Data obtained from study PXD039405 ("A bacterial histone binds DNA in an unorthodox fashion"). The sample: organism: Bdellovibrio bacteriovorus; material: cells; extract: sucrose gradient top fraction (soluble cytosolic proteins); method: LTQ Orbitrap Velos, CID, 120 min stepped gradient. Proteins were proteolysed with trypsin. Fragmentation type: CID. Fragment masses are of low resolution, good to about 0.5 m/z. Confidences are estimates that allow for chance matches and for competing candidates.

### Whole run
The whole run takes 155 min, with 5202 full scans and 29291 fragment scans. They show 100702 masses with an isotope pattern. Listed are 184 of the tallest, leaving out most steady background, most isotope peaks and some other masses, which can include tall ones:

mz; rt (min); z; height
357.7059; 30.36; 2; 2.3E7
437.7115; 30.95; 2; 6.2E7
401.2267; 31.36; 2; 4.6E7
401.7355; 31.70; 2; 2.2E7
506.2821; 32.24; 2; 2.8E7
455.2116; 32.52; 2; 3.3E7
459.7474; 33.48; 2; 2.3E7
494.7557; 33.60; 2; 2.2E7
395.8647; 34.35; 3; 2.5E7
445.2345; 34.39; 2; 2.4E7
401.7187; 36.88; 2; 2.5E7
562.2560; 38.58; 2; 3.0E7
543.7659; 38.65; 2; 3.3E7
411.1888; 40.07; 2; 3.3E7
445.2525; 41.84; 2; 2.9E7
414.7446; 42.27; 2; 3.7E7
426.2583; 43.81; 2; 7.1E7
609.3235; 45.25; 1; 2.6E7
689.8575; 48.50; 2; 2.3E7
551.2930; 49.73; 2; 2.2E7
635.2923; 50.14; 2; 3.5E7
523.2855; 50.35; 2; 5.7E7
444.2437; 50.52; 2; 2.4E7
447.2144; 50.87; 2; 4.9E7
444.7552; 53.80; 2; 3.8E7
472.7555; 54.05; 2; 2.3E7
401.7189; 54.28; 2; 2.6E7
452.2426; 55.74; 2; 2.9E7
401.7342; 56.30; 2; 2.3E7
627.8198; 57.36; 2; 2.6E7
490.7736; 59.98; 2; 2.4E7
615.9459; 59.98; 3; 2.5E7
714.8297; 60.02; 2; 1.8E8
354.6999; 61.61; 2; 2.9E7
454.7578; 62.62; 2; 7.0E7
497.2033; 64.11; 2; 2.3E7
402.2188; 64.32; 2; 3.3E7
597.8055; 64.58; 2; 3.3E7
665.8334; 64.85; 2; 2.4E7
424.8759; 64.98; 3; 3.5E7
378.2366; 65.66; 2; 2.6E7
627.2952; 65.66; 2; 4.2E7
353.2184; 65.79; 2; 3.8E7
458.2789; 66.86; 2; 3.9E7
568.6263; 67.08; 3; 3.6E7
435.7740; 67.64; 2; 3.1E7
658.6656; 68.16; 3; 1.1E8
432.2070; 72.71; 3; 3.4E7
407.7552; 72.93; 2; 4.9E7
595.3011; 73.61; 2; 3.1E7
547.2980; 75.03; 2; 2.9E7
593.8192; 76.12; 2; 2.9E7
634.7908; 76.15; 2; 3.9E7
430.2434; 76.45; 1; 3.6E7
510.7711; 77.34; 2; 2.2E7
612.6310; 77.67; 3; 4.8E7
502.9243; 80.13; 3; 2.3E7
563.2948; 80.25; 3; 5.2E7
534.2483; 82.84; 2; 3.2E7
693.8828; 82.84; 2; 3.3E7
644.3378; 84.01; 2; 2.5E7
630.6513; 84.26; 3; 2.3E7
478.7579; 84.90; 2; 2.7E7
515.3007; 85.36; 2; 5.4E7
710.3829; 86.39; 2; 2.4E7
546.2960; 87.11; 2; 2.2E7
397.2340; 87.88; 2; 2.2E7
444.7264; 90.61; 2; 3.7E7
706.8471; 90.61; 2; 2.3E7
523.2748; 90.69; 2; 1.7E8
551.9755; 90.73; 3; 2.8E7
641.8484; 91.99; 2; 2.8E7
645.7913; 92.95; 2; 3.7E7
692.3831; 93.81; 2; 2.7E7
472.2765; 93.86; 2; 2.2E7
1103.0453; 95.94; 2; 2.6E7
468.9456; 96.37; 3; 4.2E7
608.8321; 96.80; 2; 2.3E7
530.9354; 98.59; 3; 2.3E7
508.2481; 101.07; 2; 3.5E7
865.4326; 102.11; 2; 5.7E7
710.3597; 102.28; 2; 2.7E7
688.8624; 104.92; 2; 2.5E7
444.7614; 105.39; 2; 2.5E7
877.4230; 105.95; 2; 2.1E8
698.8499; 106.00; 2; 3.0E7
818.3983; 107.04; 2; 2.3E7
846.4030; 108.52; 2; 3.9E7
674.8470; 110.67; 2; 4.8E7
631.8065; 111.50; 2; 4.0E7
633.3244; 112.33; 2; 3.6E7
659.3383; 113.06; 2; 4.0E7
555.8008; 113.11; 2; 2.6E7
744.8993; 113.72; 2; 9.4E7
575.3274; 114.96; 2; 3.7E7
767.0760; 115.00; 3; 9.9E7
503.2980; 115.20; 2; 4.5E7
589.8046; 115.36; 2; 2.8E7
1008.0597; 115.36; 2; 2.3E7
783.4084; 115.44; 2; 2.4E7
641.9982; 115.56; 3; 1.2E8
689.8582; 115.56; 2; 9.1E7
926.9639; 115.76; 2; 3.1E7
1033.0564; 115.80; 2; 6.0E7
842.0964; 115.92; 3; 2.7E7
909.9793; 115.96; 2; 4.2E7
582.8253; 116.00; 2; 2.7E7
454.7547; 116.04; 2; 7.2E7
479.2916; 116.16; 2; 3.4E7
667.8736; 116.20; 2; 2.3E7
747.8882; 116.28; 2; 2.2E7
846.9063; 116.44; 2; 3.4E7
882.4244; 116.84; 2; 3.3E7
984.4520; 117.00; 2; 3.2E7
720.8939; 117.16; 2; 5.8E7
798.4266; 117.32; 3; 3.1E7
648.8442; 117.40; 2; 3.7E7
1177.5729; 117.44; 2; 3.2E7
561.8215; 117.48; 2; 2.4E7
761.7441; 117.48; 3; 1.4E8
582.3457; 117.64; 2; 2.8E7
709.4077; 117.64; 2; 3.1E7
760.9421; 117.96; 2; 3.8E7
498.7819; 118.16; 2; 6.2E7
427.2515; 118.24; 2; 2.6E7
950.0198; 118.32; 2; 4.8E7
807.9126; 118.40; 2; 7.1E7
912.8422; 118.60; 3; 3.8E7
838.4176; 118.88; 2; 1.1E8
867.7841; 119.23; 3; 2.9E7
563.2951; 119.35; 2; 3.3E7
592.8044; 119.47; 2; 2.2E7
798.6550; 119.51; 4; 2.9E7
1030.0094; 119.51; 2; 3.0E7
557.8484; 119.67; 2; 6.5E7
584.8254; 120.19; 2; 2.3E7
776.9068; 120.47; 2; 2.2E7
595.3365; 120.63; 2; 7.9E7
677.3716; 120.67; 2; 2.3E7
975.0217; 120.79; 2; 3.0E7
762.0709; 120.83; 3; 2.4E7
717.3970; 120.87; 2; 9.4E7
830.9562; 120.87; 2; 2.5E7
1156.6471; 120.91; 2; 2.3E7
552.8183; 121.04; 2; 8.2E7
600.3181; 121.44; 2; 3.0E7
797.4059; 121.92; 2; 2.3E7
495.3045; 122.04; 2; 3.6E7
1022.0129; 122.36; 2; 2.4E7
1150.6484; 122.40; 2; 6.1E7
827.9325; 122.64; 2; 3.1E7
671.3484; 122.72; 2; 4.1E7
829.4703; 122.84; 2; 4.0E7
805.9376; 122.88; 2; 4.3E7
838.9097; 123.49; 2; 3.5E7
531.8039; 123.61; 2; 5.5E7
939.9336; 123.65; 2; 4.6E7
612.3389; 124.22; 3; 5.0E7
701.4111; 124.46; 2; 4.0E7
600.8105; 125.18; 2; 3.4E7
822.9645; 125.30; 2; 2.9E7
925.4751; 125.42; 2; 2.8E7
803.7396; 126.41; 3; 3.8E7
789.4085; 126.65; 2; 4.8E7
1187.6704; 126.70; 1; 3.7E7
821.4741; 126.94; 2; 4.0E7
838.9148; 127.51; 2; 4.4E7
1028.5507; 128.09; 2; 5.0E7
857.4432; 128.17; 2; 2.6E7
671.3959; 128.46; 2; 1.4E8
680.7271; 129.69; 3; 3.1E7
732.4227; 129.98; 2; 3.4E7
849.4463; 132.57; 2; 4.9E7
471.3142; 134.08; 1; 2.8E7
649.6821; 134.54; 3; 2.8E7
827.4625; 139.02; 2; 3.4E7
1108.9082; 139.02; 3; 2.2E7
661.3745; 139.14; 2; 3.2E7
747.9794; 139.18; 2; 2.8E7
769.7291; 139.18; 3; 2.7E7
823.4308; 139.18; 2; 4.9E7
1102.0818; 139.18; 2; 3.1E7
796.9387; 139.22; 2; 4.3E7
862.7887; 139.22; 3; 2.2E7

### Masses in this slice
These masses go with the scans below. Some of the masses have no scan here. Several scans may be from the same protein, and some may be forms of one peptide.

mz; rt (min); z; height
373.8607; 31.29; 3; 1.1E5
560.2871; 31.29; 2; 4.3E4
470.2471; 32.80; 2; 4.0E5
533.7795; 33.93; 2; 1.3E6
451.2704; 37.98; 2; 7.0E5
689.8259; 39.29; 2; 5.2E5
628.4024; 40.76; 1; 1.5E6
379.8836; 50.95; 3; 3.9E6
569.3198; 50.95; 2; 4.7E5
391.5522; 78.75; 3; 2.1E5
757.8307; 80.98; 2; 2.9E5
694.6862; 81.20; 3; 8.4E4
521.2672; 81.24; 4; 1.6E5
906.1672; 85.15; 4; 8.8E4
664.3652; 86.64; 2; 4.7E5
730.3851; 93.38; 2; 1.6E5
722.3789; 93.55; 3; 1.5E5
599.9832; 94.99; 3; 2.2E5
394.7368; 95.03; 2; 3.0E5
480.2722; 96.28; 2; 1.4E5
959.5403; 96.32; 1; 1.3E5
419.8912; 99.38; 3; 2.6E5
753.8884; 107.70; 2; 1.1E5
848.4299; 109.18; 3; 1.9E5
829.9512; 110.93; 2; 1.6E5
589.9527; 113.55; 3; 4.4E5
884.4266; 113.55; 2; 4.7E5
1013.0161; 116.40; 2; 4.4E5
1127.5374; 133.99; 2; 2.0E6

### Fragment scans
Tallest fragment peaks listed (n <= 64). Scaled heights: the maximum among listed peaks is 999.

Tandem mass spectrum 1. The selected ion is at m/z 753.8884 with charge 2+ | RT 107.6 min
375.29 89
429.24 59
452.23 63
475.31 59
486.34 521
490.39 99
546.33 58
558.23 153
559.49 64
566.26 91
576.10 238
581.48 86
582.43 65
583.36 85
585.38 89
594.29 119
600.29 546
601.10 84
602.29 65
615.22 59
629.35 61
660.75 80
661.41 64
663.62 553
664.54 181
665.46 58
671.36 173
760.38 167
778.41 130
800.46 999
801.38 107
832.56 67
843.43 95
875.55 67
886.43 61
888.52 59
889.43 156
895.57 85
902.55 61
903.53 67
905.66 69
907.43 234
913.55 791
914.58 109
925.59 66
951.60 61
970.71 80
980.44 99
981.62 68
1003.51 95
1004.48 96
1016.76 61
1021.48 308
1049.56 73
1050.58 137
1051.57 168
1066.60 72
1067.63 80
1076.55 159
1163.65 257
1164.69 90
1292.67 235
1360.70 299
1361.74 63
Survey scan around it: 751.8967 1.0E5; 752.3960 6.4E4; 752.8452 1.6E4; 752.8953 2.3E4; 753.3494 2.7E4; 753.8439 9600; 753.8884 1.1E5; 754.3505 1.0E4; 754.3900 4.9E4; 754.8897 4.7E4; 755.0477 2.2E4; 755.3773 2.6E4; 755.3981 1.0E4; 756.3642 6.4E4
Proposed peptide: TLESYLAENPEIK
ID confidence: secure
Next best: n/a
Protein: Putative siderophore biosynthesis protein IucC (iucC, Q6MMQ2)
Fragment annotation: 800.46 is y7, 913.55 is y8, 600.29 is y5, 486.34 is y4, 1021.48 is b9, 1360.70 is b12, 1163.65 is y10, 1292.67 is y11, 907.43 is b8, 760.38 is b7-H2O, 1076.55 is y9, 889.43 is b8-H2O, 778.41 is b7, 594.29 is b5, 914.58 is y8 isotope, 801.38 is y7 isotope, 1004.48 is b9-NH3, 1003.51 is b9-H2O, 566.26 is a5, 1164.69 is y10 isotope, 895.57 is y8-H2O, 583.36 is y5-NH3, 601.10 is y5 isotope, 1361.74 is b12 isotope

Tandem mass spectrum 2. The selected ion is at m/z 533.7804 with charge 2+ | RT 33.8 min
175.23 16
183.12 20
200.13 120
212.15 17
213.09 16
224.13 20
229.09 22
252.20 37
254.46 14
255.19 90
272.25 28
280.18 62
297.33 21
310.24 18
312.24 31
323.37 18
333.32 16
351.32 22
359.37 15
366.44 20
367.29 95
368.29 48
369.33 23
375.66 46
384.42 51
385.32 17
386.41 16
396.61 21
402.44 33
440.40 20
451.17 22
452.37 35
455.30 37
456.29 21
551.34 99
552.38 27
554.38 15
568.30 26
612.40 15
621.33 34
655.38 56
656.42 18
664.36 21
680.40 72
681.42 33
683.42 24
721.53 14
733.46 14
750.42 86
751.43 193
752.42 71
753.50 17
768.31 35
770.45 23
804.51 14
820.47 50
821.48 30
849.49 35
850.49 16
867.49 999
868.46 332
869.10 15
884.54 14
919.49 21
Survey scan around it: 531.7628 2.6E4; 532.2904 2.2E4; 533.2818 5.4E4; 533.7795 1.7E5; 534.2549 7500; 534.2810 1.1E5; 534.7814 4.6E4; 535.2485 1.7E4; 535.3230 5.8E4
Proposed peptide: AKPDTVAHEV
ID confidence: secure
Next best: n/a
Protein: Capsular polysaccharide synthesis enzyme Cap5F (capF, Q6MME1)
Fragment annotation: 867.49 is y8, 868.46 is y8 isotope, 200.13 is b2, 367.29 is y3-NH3, 280.18 is b3-NH3, 820.47 is b8, 455.30 is y4, 849.49 is y8-H2O, 821.48 is b8 isotope, 683.42 is b7, 770.45 is y7, 229.09 is y2-H2O, 297.33 is b3, 183.12 is b2-NH3, 850.49 is y8-H2O isotope, 612.40 is b6

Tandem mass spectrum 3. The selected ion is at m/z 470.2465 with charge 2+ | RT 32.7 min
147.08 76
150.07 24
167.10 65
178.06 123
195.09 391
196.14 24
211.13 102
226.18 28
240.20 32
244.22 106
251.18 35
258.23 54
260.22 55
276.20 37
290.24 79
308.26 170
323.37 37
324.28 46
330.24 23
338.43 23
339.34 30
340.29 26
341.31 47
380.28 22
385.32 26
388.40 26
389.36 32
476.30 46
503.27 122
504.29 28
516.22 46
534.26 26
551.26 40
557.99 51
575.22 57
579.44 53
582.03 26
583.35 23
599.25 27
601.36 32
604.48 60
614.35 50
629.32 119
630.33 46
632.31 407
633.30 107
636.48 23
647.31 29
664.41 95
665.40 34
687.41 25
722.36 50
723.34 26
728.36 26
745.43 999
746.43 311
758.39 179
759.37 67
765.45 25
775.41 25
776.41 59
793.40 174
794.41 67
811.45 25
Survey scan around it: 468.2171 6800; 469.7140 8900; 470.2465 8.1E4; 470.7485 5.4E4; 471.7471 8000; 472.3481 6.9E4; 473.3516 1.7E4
Proposed peptide: GHLENLEK
ID confidence: secure
Next best: n/a
Protein: Penicillin-binding protein 1B (mrcB, Q6MI27)
Fragment annotation: 745.43 is y6, 632.31 is y5, 195.09 is b2, 746.43 is y6 isotope, 793.40 is b7, 308.26 is b3, 178.06 is b2-NH3, 503.27 is y4, 633.30 is y5 isotope, 664.41 is b6, 290.24 is b3-H2O, 147.08 is y1, 794.41 is b7 isotope, 167.10 is a2, 776.41 is b7-NH3, 614.35 is y5-H2O, 551.26 is b5, 276.20 is y2, 665.40 is b6 isotope, 389.36 is y3, 647.31 is b6-NH3, 504.29 is y4 isotope, 728.36 is y6-NH3, 534.26 is b5-NH3, 775.41 is b7-H2O

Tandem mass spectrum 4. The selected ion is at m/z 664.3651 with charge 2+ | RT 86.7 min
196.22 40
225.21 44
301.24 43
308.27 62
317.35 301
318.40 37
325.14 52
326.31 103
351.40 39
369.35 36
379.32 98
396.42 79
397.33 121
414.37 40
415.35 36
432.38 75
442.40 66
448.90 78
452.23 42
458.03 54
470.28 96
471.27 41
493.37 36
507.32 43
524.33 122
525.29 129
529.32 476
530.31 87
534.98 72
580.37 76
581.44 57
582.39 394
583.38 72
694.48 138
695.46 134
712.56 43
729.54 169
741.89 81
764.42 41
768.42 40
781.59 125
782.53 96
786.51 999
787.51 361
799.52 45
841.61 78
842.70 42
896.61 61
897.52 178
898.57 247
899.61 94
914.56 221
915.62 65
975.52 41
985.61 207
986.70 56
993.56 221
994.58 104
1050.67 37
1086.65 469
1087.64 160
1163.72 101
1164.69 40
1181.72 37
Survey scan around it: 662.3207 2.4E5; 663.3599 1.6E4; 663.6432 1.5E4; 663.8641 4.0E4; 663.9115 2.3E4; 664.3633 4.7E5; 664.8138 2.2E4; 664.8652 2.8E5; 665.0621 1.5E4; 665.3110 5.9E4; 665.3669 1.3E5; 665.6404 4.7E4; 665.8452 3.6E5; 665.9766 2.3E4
Proposed peptide: QLTAQGLSPDGLK
ID confidence: secure
Next best: n/a
Protein: Penicillin-binding protein 1B (mrcB, Q6MI27)
Fragment annotation: 786.51 is y8, 529.32 is y5, 1086.65 is y11, 582.39 is b6-NH3, 787.51 is y8 isotope, 317.35 is y3, 993.56 is b10-H2O, 914.56 is y9, 985.61 is y10, 897.52 is y9-NH3, 729.54 is y7, 1087.64 is y11 isotope, 694.48 is b7-H2O, 525.29 is b5-NH3, 781.59 is b8-H2O, 524.33 is b5-H2O, 397.33 is b4-NH3, 326.31 is b3-NH3, 1163.72 is b12-H2O, 530.31 is y5 isotope, 396.42 is b4-H2O, 432.38 is y4, 583.38 is b6-NH3 isotope, 915.62 is y9 isotope, 986.70 is y10 isotope, 799.52 is b8, 225.21 is b2-NH3, 712.56 is b7, 768.42 is y8-H2O, 1050.67 is b11-H2O, 493.37 is y10^2+

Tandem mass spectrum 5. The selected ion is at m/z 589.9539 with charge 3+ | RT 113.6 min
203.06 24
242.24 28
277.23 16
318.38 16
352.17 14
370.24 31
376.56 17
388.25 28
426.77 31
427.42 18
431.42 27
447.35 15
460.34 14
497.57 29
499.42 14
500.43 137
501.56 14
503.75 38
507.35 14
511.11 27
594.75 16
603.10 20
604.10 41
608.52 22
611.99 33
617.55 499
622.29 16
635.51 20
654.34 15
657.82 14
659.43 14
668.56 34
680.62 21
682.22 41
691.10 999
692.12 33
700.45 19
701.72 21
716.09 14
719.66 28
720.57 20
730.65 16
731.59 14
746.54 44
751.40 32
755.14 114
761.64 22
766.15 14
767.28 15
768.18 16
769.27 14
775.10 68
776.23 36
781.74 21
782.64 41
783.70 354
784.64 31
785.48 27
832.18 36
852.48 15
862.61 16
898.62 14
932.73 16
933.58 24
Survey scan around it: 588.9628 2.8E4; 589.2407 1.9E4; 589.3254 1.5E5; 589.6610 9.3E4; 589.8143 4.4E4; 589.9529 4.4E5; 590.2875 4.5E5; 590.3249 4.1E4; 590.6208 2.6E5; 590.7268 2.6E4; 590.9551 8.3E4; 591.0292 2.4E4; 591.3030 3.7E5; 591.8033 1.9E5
Proposed peptide: DSGQFSFFTAHPGITR
ID confidence: secure
Next best: n/a
Protein: Capsular polysaccharide synthesis enzyme Cap5F (capF, Q6MME1)
Fragment annotation: 691.10 is y12^2+, 617.55 is y11^2+, 783.70 is y14^2+, 500.43 is y9^2+ or b9-H2O^2+, 755.14 is y13^2+, 426.77 is y8^2+, 388.25 is b4, 203.06 is b2

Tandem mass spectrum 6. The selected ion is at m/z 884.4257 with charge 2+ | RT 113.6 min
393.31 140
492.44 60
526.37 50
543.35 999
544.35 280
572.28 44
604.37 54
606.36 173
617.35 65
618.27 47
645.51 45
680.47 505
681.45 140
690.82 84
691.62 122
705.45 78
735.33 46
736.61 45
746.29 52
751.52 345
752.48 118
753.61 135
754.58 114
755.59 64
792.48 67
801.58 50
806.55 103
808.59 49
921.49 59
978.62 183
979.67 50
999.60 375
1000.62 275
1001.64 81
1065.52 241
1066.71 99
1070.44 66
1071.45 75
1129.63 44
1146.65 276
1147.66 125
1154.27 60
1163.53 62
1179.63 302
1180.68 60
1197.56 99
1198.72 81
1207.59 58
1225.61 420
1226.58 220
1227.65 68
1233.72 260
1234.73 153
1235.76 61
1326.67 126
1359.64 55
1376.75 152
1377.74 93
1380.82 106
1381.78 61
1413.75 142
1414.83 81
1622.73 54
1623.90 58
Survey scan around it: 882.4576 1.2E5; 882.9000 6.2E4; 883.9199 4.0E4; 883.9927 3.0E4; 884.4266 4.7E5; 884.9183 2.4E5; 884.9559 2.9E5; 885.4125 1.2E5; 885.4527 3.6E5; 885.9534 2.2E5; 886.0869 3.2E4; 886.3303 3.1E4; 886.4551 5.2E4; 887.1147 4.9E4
Proposed peptide: DSGQFSFFTAHPGITR
ID confidence: secure
Next best: n/a
Protein: Capsular polysaccharide synthesis enzyme Cap5F (capF, Q6MME1)
Fragment annotation: 543.35 is y5, 680.47 is y6, 1225.61 is b11, 999.60 is y9, 751.52 is y7, 544.35 is y5 isotope, 1146.65 is y10, 1000.62 is y9 isotope, 1233.72 is y11, 1226.58 is b11 isotope, 1234.73 is y11 isotope, 681.45 is y6 isotope, 1147.66 is y10 isotope, 752.48 is y7 isotope, 1380.82 is y12, 1197.56 is a11, 1071.45 is b10-NH3, 1070.44 is b10-H2O, 617.35 is y11^2+, 1381.78 is y12 isotope, 1207.59 is b11-H2O, 604.37 is b6-H2O, 526.37 is y5-NH3, 1129.63 is y10-NH3

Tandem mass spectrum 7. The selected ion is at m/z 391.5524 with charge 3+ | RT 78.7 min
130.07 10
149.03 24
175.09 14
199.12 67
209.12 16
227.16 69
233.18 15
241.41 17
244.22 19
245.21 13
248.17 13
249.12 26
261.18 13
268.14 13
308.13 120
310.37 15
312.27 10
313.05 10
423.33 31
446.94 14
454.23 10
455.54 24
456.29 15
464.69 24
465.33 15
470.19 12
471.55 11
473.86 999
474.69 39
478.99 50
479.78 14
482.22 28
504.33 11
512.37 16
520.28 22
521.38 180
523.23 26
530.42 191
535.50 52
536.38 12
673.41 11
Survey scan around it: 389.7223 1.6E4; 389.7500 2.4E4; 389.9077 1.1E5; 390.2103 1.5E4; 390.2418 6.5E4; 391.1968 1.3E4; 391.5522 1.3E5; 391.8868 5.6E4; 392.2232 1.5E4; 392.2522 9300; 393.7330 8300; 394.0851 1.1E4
Proposed peptide: ILTSFELGHR
ID confidence: secure
Next best: n/a
Protein: Putative haloacid dehalogenase-like hydrolase (Bd2289, Q6MKU2)
Fragment annotation: 473.86 is y8^2+, 530.42 is y9^2+, 521.38 is y9-H2O^2+, 227.16 is b2, 423.33 is y7^2+, 482.22 is y4, 464.69 is y8-H2O^2+

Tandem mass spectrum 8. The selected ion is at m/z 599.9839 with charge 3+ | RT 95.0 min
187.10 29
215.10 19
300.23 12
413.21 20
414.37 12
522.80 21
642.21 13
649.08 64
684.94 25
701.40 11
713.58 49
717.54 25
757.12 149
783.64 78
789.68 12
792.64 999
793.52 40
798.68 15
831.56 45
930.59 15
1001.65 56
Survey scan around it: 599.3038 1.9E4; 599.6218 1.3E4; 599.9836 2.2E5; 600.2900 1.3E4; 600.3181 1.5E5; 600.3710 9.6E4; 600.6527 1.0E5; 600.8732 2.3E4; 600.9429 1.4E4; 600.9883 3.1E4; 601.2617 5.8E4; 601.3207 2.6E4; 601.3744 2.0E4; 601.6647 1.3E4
Proposed peptide: TIASETAPYYLDAVRK
ID confidence: favoured
Next best: TLASETAPYYLDAVRK - outside chance
These differ only by I and L, which have the same mass.
Protein: Penicillin-binding protein 1B (mrcB, Q6MI27)
Fragment annotation (best match): 792.64 is y14^2+, 757.12 is y13^2+, 783.64 is y14-H2O^2+, 649.08 is y11^2+, 713.58 is y12^2+, 187.10 is a2, 215.10 is b2, 701.40 is y6

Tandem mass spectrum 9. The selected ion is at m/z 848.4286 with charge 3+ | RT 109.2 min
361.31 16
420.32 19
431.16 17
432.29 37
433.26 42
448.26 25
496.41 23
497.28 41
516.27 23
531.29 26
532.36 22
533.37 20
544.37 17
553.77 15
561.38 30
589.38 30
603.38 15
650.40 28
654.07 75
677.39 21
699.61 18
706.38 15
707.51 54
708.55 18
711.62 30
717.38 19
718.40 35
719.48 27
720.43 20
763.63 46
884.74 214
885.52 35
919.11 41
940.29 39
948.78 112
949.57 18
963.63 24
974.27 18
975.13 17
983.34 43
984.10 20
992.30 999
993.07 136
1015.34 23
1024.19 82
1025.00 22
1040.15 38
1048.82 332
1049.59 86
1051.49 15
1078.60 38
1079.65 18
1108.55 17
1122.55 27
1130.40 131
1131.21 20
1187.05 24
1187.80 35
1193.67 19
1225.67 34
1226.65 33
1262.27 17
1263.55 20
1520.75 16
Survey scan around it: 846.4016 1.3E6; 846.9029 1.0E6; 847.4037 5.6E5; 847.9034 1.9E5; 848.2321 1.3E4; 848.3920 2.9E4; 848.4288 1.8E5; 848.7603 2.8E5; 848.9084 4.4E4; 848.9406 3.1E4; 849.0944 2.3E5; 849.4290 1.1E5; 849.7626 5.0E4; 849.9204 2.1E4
Proposed peptide: GLNYISQAQFDEADRQPLPGAPR
ID confidence: secure
Next best: n/a
Protein: Penicillin-binding protein 1B (mrcB, Q6MI27)
Fragment annotation: 992.30 is y18^2+, 1048.82 is y19^2+, 884.74 is y16^2+, 1130.40 is y20^2+, 948.78 is y17^2+, 1024.19 is b18^2+, 654.07 is y12^2+, 707.51 is y7, 919.11 is b16^2+, 497.28 is y5, 711.62 is y13^2+, 561.38 is b5, 589.38 is y11^2+, 1122.55 is b10, 448.26 is b4, 1187.05 is y21^2+, 496.41 is y9^2+, 708.55 is y7 isotope

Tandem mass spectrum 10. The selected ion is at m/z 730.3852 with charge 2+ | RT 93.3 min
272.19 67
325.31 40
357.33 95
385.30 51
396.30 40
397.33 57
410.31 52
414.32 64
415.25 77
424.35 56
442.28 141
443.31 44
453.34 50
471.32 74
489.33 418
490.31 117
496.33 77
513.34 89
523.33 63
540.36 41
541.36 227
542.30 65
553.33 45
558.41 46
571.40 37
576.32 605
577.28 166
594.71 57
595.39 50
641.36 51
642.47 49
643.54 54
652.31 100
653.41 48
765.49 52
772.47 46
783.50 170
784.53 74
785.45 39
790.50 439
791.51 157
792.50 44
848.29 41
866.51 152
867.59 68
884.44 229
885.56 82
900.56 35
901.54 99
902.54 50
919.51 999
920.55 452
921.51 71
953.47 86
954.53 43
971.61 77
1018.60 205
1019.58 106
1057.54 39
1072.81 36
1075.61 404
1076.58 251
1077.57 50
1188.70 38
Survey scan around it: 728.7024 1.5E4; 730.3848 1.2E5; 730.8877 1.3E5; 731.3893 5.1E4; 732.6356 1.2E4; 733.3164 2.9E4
Proposed peptide: VGDLGVELTSPSGTK
ID confidence: secure
Next best: n/a
Protein: Putative extracellular serine protease (Bd0376, Q6MQT4)
Fragment annotation: 919.51 is y9, 576.32 is y6, 920.55 is y9 isotope, 790.50 is y8, 489.33 is y5, 1075.61 is y11, 1076.58 is y11 isotope, 884.44 is b9, 541.36 is b6, 1018.60 is y10, 783.50 is b8, 577.28 is y6 isotope, 791.51 is y8 isotope, 866.51 is b9-H2O, 442.28 is b5, 490.31 is y5 isotope, 1019.58 is y10 isotope, 652.31 is b7-H2O or y13^2+, 901.54 is y9-H2O, 357.33 is a4, 513.34 is a6, 953.47 is b10-H2O, 885.56 is b9 isotope, 971.61 is b10, 471.32 is y5-H2O, 784.53 is b8 isotope, 867.59 is b9-H2O isotope, 272.19 is b3, 542.30 is b6 isotope, 414.32 is a5, 523.33 is b6-H2O, 424.35 is b5-H2O, 765.49 is b8-H2O, 385.30 is b4, 772.47 is y8-H2O, 558.41 is y6-H2O, 443.31 is b5 isotope, 954.53 is b10-H2O isotope, 1057.54 is y11-H2O, 1188.70 is y12

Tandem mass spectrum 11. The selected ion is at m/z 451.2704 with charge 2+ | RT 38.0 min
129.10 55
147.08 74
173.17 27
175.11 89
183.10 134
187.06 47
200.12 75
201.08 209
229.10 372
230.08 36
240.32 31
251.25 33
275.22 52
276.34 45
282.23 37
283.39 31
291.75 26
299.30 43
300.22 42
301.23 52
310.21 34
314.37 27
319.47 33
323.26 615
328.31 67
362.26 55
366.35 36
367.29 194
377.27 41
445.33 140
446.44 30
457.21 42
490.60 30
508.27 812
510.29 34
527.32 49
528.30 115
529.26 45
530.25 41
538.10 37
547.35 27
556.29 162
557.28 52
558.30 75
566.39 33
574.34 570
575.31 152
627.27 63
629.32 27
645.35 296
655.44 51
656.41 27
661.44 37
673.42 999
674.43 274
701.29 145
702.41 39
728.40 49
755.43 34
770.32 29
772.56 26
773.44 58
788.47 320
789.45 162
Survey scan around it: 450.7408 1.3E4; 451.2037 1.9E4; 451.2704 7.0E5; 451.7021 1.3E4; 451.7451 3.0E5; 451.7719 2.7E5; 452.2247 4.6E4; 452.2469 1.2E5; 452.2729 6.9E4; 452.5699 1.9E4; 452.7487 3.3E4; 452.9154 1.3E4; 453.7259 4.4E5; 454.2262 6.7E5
Proposed peptide: LDVEVAKK
ID confidence: secure
Next best: n/a
Protein: Ribosome-binding ATPase YchF (ychF, Q6MJR2)
Fragment annotation: 673.42 is y6, 574.34 is y5, 229.10 is b2, 788.47 is y7, 674.43 is y6 isotope, 201.08 is a2, 556.29 is b5, 789.45 is y7 isotope, 575.31 is y5 isotope, 445.33 is y4, 528.30 is a5, 147.08 is y1, 627.27 is b6, 129.10 is y1-H2O, 275.22 is y2, 655.44 is y6-H2O, 457.21 is b4, 755.43 is b7, 310.21 is b3-H2O, 446.44 is y4 isotope

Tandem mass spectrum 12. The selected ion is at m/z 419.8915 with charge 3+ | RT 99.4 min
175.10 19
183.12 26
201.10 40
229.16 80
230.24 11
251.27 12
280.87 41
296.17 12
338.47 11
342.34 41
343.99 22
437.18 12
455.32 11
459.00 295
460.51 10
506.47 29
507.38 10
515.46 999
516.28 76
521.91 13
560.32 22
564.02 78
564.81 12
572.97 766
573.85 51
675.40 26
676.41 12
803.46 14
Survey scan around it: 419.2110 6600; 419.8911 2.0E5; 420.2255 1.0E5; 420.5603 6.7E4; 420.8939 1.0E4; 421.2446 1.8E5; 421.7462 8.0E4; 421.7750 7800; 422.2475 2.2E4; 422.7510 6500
Proposed peptide: IDLLQDTFHR
ID confidence: secure
Next best: n/a
Protein: Putative siderophore biosynthesis protein IucC (iucC, Q6MMQ2)
Fragment annotation: 515.46 is y8^2+, 572.97 is y9^2+, 459.00 is y7^2+, 229.16 is b2, 564.02 is y9-H2O^2+, 280.87 is y4^2+, 342.34 is b3, 201.10 is a2, 506.47 is y8-H2O^2+, 675.40 is y5, 560.32 is y4, 343.99 is y8^3+, 803.46 is y6, 676.41 is y5 isotope, 455.32 is b4

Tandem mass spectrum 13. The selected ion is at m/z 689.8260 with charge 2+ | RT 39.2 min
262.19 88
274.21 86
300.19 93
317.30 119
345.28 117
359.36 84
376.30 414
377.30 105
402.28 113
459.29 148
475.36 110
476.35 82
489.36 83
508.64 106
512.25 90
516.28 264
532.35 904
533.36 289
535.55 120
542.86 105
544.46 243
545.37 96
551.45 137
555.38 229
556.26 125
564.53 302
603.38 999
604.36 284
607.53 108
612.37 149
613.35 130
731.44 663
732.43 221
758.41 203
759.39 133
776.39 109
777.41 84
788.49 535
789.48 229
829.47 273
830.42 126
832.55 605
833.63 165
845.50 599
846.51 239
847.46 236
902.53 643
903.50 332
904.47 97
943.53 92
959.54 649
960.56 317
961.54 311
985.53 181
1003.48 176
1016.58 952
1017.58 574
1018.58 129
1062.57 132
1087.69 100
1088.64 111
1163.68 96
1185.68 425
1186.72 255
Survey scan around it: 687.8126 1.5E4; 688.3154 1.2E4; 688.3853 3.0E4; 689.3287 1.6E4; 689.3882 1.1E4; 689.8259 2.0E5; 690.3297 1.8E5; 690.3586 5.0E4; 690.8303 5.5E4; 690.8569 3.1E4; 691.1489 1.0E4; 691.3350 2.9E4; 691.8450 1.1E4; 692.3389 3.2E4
Proposed peptide: FGSAGGGGGGAAGVNSR
ID confidence: secure
Next best: n/a
Protein: Peptide ABC transporter, permease protein (Bd0358, Q6MQU8)
Fragment annotation: 603.38 is y6, 1016.58 is y13, 532.35 is y5, 731.44 is y8, 959.54 is y12, 902.53 is y11, 845.50 is y10, 1017.58 is y13 isotope, 788.49 is y9, 376.30 is y3, 903.50 is y11 isotope, 960.56 is y12 isotope, 533.36 is y5 isotope, 604.36 is y6 isotope, 829.47 is b12-H2O, 516.28 is b7-H2O, 544.46 is y14^2+, 846.51 is y10 isotope, 789.48 is y9 isotope, 732.43 is y8 isotope, 758.41 is b11-H2O, 985.53 is b14-H2O, 1003.48 is b14, 459.29 is b6-H2O, 830.42 is b12-H2O isotope, 345.28 is b4-H2O, 402.28 is b5-H2O, 475.36 is y4, 776.39 is b11, 377.30 is y3 isotope, 1087.69 is y14, 262.19 is y2, 274.21 is b3-H2O

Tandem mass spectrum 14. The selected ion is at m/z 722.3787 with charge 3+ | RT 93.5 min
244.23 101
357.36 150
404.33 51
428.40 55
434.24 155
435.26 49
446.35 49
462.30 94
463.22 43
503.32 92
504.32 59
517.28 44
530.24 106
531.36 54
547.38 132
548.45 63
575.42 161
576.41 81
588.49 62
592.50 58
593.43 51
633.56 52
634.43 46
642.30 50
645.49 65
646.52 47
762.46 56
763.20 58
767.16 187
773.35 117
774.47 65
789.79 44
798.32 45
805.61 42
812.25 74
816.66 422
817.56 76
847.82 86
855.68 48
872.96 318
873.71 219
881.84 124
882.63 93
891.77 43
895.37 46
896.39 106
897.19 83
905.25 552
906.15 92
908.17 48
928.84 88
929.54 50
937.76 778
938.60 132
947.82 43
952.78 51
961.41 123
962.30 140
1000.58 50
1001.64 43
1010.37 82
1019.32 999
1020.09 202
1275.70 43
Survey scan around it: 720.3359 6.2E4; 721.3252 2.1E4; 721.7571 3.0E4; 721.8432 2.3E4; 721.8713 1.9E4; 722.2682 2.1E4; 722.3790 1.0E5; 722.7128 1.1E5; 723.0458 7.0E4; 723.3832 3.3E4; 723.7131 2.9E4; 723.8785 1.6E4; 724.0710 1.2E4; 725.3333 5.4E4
Proposed peptide: KYEIVEFNRENTVADLPK
ID confidence: secure
Next best: n/a
Protein: Capsular polysaccharide synthesis enzyme Cap5F (capF, Q6MME1)
Fragment annotation: 1019.32 is y17^2+, 937.76 is y16^2+, 905.25 is b15^2+, 816.66 is y14^2+, 872.96 is y15^2+, 767.16 is y13^2+, 357.36 is y3, 961.41 is b16^2+, 896.39 is b15-NH3^2+ or b15-H2O^2+, 244.23 is y2, 847.82 is b14^2+, 1010.37 is b17^2+ or y17-H2O^2+, 633.56 is b5, 642.30 is y6, 517.28 is b4-NH3

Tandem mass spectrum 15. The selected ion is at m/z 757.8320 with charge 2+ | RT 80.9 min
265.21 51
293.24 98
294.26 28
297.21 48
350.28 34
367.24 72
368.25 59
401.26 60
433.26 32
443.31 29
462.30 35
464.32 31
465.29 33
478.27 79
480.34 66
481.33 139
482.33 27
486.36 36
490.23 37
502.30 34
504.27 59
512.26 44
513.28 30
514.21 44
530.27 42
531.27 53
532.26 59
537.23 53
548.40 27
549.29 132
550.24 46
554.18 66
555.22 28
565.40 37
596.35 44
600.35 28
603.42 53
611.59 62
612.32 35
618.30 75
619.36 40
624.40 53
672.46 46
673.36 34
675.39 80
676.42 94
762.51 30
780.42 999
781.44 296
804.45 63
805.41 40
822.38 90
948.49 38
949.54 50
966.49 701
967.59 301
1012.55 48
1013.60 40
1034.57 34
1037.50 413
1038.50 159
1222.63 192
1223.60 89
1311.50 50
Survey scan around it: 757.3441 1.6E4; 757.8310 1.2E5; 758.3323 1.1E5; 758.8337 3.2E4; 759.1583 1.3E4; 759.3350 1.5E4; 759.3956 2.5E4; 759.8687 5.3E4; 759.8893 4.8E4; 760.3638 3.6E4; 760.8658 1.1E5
Proposed peptide: YEGQAWSPDNYGK
ID confidence: secure
Next best: n/a
Protein: Penicillin-binding protein 1B (mrcB, Q6MI27)
Fragment annotation: 780.42 is y7, 966.49 is y8, 1037.50 is y9, 967.59 is y8 isotope, 781.44 is y7 isotope, 1222.63 is y11, 1038.50 is y9 isotope, 481.33 is y4, 549.29 is b5, 293.24 is b2, 676.42 is y12^2+ or y6-NH3, 822.38 is b7, 1223.60 is y11 isotope, 675.39 is y6-H2O, 478.27 is b4, 367.24 is y3, 804.45 is b7-H2O, 532.26 is b5-NH3, 531.27 is b5-H2O, 265.21 is a2, 1311.50 is b11, 949.54 is y8-NH3, 550.24 is b5 isotope, 596.35 is y5, 948.49 is y8-H2O, 1034.57 is b9, 464.32 is y4-NH3, 482.33 is y4 isotope

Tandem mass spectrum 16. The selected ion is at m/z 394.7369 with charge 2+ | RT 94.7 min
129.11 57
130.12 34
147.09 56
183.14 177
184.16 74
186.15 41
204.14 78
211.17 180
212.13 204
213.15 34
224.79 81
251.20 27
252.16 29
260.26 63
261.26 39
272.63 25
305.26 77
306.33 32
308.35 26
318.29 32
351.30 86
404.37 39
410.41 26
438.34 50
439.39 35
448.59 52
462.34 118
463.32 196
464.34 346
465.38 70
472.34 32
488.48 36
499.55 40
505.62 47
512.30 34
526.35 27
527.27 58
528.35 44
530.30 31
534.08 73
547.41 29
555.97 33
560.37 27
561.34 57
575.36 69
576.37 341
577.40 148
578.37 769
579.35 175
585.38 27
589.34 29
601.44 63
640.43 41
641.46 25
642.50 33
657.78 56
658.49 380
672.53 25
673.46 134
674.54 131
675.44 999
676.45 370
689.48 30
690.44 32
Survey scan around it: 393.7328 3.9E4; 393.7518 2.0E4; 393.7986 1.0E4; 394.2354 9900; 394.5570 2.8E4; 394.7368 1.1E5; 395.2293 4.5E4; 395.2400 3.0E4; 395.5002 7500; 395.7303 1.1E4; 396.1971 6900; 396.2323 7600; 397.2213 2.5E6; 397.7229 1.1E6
Proposed peptide: LPNIFGK
ID confidence: secure
Next best: n/a
Protein: Capsular polysaccharide synthesis enzyme Cap5F (capF, Q6MME1)
Fragment annotation: 675.44 is y6, 578.37 is y5, 676.45 is y6 isotope, 464.34 is y4, 211.17 is b2, 183.14 is a2, 579.35 is y5 isotope, 351.30 is y3, 204.14 is y2, 465.38 is y4 isotope, 129.11 is y1-H2O, 561.34 is y5-NH3, 147.09 is y1, 438.34 is b4, 186.15 is y2-H2O, 642.50 is b6, 585.38 is b5

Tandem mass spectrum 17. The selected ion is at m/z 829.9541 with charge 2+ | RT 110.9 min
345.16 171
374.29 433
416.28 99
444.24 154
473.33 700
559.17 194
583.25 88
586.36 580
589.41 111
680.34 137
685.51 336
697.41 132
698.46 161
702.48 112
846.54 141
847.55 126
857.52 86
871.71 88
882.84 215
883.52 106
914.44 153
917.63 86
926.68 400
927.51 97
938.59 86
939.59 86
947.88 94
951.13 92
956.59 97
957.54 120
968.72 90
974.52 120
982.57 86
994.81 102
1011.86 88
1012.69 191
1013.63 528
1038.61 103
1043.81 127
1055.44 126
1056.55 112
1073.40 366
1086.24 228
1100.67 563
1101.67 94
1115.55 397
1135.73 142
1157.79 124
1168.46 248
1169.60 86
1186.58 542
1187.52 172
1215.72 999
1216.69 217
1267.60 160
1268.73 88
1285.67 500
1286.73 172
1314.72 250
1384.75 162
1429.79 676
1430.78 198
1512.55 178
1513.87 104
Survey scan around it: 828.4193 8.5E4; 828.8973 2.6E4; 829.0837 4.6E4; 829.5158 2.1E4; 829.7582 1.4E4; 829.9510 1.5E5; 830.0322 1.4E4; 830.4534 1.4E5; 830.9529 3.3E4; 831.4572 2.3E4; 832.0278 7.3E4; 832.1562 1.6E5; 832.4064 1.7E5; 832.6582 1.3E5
Proposed peptide: TQDVDSSIQVLVVQK
ID confidence: secure
Next best: n/a
Protein: Penicillin-binding protein 1B (mrcB, Q6MI27)
Fragment annotation: 1215.72 is y11, 473.33 is y4, 1429.79 is y13, 586.36 is y5, 1100.67 is y10, 1186.58 is b11, 1013.63 is y9, 1285.67 is b12, 374.29 is y3, 926.68 is y8, 1073.40 is b10, 685.51 is y6, 1314.72 is y12, 1216.69 is y11 isotope, 1430.78 is y13 isotope, 559.17 is b5, 1187.52 is b11 isotope, 1286.73 is b12 isotope, 345.16 is b3, 1384.75 is b13, 1267.60 is b12-H2O, 444.24 is b4, 1055.44 is b10-H2O, 974.52 is b9, 416.28 is a4, 927.51 is y8 isotope, 1101.67 is y10 isotope, 1268.73 is b12-H2O isotope

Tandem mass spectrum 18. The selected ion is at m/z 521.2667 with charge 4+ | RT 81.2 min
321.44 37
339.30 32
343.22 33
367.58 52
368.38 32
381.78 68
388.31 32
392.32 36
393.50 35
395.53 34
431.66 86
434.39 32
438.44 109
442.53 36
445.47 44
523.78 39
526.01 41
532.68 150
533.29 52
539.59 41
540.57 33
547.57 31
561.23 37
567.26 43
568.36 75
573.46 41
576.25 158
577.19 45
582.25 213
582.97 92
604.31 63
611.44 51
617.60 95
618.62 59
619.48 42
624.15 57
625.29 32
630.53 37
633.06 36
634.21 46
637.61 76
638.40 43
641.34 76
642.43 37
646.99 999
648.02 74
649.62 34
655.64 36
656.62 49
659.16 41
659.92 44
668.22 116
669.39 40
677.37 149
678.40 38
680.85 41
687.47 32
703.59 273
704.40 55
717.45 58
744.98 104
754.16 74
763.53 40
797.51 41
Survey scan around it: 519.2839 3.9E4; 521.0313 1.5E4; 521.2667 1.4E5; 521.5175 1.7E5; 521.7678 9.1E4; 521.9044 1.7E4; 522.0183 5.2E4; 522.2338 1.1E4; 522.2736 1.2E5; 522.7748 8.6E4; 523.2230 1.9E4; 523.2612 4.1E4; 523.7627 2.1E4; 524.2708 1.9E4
Proposed peptide: VDHDRVGDLGVELTSPSGTK
ID confidence: secure
Next best: n/a
Protein: Putative extracellular serine protease (Bd0376, Q6MQT4)
Fragment annotation: 646.99 is b12^2+, 703.59 is b13^2+, 582.25 is b11^2+, 576.25 is y6, 532.68 is b10^2+, 677.37 is y7, 744.98 is b14-H2O^2+, 431.66 is b12^3+, 577.19 is y6 isotope, 678.40 is y7 isotope

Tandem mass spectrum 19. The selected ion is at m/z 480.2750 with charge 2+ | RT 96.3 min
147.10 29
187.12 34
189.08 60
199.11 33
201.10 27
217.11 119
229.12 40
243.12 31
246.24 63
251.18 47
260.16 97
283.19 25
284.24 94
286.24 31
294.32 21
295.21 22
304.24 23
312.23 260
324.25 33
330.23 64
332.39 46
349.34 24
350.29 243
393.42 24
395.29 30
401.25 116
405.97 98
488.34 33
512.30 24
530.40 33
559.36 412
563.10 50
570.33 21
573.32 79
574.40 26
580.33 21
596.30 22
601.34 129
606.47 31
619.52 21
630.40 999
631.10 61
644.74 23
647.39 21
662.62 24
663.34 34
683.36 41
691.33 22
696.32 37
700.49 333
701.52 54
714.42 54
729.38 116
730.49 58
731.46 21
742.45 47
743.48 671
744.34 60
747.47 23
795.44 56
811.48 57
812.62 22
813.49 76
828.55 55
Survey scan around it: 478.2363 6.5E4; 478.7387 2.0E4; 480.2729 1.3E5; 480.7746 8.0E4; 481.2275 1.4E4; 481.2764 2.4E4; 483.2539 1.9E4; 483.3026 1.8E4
Proposed peptide: DTLAEALVK
ID confidence: secure
Next best: n/a
Protein: Adventurous gliding motility protein S (aglS, Q6MPL2)
Fragment annotation: 630.40 is y6, 743.48 is y7, 559.36 is y5, 312.23 is b3-H2O, 601.34 is b6, 217.11 is b2, 401.25 is b4, 573.32 is a6, 813.49 is b8, 330.23 is b3, 246.24 is y2, 744.34 is y7 isotope, 189.08 is a2, 795.44 is b8-H2O, 714.42 is b7, 696.32 is b7-H2O, 199.11 is b2-H2O, 530.40 is b5, 147.10 is y1, 512.30 is b5-H2O

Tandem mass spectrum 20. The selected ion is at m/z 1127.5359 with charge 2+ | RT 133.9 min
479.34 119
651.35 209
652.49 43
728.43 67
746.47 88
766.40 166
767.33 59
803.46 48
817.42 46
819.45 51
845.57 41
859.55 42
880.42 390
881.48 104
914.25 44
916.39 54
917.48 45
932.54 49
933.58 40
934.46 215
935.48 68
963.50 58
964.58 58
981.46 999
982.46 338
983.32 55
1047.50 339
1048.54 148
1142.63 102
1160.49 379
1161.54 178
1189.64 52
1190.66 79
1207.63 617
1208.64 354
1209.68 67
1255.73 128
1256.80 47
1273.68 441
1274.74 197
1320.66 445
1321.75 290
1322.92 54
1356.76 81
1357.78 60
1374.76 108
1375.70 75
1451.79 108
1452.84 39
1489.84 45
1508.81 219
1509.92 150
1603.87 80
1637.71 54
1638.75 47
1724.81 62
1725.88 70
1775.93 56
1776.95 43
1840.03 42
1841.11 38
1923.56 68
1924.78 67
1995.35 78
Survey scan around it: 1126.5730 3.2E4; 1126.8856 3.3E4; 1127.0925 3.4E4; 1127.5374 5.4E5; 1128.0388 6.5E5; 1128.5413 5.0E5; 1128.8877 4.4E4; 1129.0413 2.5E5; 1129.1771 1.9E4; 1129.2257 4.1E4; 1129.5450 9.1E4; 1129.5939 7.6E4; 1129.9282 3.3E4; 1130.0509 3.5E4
Proposed peptide: no peptide assigned

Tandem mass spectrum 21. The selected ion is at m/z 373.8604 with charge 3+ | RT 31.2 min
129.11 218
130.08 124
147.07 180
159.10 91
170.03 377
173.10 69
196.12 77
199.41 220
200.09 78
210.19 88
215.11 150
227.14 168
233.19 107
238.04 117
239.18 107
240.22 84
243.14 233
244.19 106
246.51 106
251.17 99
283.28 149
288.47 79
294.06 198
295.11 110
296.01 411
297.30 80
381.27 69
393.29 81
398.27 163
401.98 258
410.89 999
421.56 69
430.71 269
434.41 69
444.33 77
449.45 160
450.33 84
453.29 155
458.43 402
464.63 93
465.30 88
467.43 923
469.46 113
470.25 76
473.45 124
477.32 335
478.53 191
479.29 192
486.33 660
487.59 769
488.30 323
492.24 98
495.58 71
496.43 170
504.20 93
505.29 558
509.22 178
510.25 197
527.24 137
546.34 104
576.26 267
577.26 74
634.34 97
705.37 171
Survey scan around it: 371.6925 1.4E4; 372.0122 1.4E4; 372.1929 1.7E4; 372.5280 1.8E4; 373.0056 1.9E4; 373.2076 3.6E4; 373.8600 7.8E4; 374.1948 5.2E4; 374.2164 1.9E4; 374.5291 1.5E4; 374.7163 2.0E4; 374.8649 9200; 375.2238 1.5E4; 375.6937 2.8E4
Proposed peptide: WIHGVENHK
ID confidence: probable
Next best: n/a
Protein: Exonuclease (B9G79_03145, A0A1Z3N582)
Fragment annotation: 410.89 is y7^2+, 467.43 is y8^2+, 487.59 is b8^2+, 129.11 is y1-H2O, 147.07 is y1, 398.27 is y3, 527.24 is y4, 159.10 is Imm-W, 297.30 is b5^2+, 381.27 is y3-NH3

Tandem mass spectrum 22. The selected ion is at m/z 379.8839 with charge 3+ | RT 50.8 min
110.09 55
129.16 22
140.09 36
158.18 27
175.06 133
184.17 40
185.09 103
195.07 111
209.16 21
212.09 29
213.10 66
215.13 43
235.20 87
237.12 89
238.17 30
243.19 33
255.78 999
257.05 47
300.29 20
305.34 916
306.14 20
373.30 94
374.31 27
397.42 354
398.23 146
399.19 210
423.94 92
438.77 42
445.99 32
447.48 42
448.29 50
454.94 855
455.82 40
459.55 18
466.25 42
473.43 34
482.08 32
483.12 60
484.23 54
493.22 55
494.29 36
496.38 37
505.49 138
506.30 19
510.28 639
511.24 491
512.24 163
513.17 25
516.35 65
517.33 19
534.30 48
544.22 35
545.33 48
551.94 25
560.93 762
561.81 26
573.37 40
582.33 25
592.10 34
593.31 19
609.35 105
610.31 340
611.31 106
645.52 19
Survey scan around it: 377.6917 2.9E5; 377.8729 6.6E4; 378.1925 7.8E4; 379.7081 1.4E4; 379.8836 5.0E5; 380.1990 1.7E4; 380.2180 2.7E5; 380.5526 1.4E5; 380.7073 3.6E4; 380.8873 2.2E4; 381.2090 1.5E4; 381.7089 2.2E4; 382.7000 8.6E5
Proposed peptide: QTDAIVHVVR
ID confidence: secure
Next best: n/a
Protein: Ribosome-binding ATPase YchF (ychF, Q6MJR2)
Fragment annotation: 255.78 is y4^2+, 305.34 is y5^2+, 454.94 is y8^2+, 510.28 is y4, 397.42 is y7^2+, 399.19 is b4-NH3, 505.49 is y9^2+, 175.06 is y1, 609.35 is y5, 373.30 is y3, 423.94 is b8-H2O^2+, 110.09 is Imm-H, 212.09 is b2-H2O, 374.31 is y3 isotope

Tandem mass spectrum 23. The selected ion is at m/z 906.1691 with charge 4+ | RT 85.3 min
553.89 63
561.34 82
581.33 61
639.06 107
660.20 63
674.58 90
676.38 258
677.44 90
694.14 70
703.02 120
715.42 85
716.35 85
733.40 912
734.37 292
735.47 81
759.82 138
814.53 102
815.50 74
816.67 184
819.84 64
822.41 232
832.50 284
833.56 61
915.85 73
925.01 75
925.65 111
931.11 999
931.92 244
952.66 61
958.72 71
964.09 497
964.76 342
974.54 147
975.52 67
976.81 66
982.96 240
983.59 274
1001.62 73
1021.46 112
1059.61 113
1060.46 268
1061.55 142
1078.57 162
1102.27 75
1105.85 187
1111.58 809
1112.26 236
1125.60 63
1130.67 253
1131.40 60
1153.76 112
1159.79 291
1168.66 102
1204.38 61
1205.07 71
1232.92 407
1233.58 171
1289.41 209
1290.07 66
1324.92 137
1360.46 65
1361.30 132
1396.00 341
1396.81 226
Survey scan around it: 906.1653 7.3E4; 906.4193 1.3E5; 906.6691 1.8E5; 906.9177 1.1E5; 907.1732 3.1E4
Proposed peptide: NYHTSGTNNAPPNSADDNHGTAVAGLAAAVGDNGVGSK
ID confidence: probable
Next best: n/a
Protein: Putative extracellular serine protease (Bd0376, Q6MQT4)
Fragment annotation: 931.11 is b29^3+, 733.40 is y8, 1111.58 is b35^3+, 964.09 is b30^3+, 1396.00 is b29^2+, 734.37 is y8 isotope, 832.50 is y9, 1060.46 is b10, 676.38 is y7, 822.41 is b25^3+ or y27^3+, 1289.41 is b26^2+, 1233.58 is y27^2+, 974.54 is y11, 1061.55 is b10 isotope, 1324.92 is b27^2+, 1021.46 is b32^3+, 1168.66 is b23^2+, 677.44 is y7 isotope, 715.42 is y8-H2O, 561.34 is y6, 975.52 is y11 isotope, 660.20 is b6, 833.56 is y9 isotope

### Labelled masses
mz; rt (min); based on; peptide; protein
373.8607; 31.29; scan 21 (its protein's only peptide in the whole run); WIHGVENHK; Exonuclease (A0A1Z3N582) (rests on one peptide)
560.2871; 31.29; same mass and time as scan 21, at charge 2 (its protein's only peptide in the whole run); WIHGVENHK; Exonuclease (A0A1Z3N582) (rests on one peptide)
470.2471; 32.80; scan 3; GHLENLEK; mrcB
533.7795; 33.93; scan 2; AKPDTVAHEV; capF
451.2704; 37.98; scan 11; LDVEVAKK; ychF
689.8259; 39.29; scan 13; FGSAGGGGGGAAGVNSR; Peptide ABC transporter, permease protein (Q6MQU8)
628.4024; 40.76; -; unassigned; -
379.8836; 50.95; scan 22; QTDAIVHVVR; ychF
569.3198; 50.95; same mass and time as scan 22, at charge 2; QTDAIVHVVR; ychF
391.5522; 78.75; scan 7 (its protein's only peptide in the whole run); ILTSFELGHR; Putative haloacid dehalogenase-like hydrolase (Q6MKU2) (rests on one peptide)
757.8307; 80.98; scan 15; YEGQAWSPDNYGK; mrcB
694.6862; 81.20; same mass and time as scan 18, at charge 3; VDHDRVGDLGVELTSPSGTK; Putative extracellular serine protease (Q6MQT4)
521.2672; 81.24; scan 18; VDHDRVGDLGVELTSPSGTK; Putative extracellular serine protease (Q6MQT4)
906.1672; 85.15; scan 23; NYHTSGTNNAPPNSADDNHGTAVAGLAAAVGDNGVGSK; Putative extracellular serine protease (Q6MQT4)
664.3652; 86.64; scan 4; QLTAQGLSPDGLK; mrcB
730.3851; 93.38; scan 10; VGDLGVELTSPSGTK; Putative extracellular serine protease (Q6MQT4)
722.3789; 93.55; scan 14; KYEIVEFNRENTVADLPK; capF
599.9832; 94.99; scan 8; TIASETAPYYLDAVRK (I or L uncertain); mrcB
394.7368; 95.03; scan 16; LPNIFGK; capF
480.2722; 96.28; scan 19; DTLAEALVK; aglS
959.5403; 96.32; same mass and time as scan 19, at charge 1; DTLAEALVK; aglS
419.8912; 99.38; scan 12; IDLLQDTFHR; iucC
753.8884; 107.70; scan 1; TLESYLAENPEIK; iucC
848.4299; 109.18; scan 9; GLNYISQAQFDEADRQPLPGAPR; mrcB
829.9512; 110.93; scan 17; TQDVDSSIQVLVVQK; mrcB
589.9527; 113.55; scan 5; DSGQFSFFTAHPGITR; capF
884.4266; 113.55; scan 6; DSGQFSFFTAHPGITR; capF
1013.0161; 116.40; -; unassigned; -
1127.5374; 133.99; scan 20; unassigned; -

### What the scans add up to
- Scans 1 and 12: 2 peptides of Putative siderophore biosynthesis protein IucC (iucC, Q6MMQ2). These scans cover residues 513-525 and 533-542 of its 582 residues.
- Scans 2, 5, 6, 14 and 16: 4 peptides of Capsular polysaccharide synthesis enzyme Cap5F (capF, Q6MME1). These scans cover residues 25-42, 128-134, 267-282 and 357-366 of its 366 residues.
- Scans 3, 4, 8, 9, 15 and 17: 6 peptides of Penicillin-binding protein 1B (mrcB, Q6MI27). These scans cover residues 147-161, 367-418, 437-444 and 535-547 of its 790 residues.
- Scans 10, 18 and 23: 3 peptides of Putative extracellular serine protease (Bd0376, Q6MQT4). These scans cover residues 107-144 and 485-504 of its 565 residues.
- Scans 11 and 22: 2 peptides of Ribosome-binding ATPase YchF (ychF, Q6MJR2). These scans cover residues 96-105 and 161-168 of its 366 residues.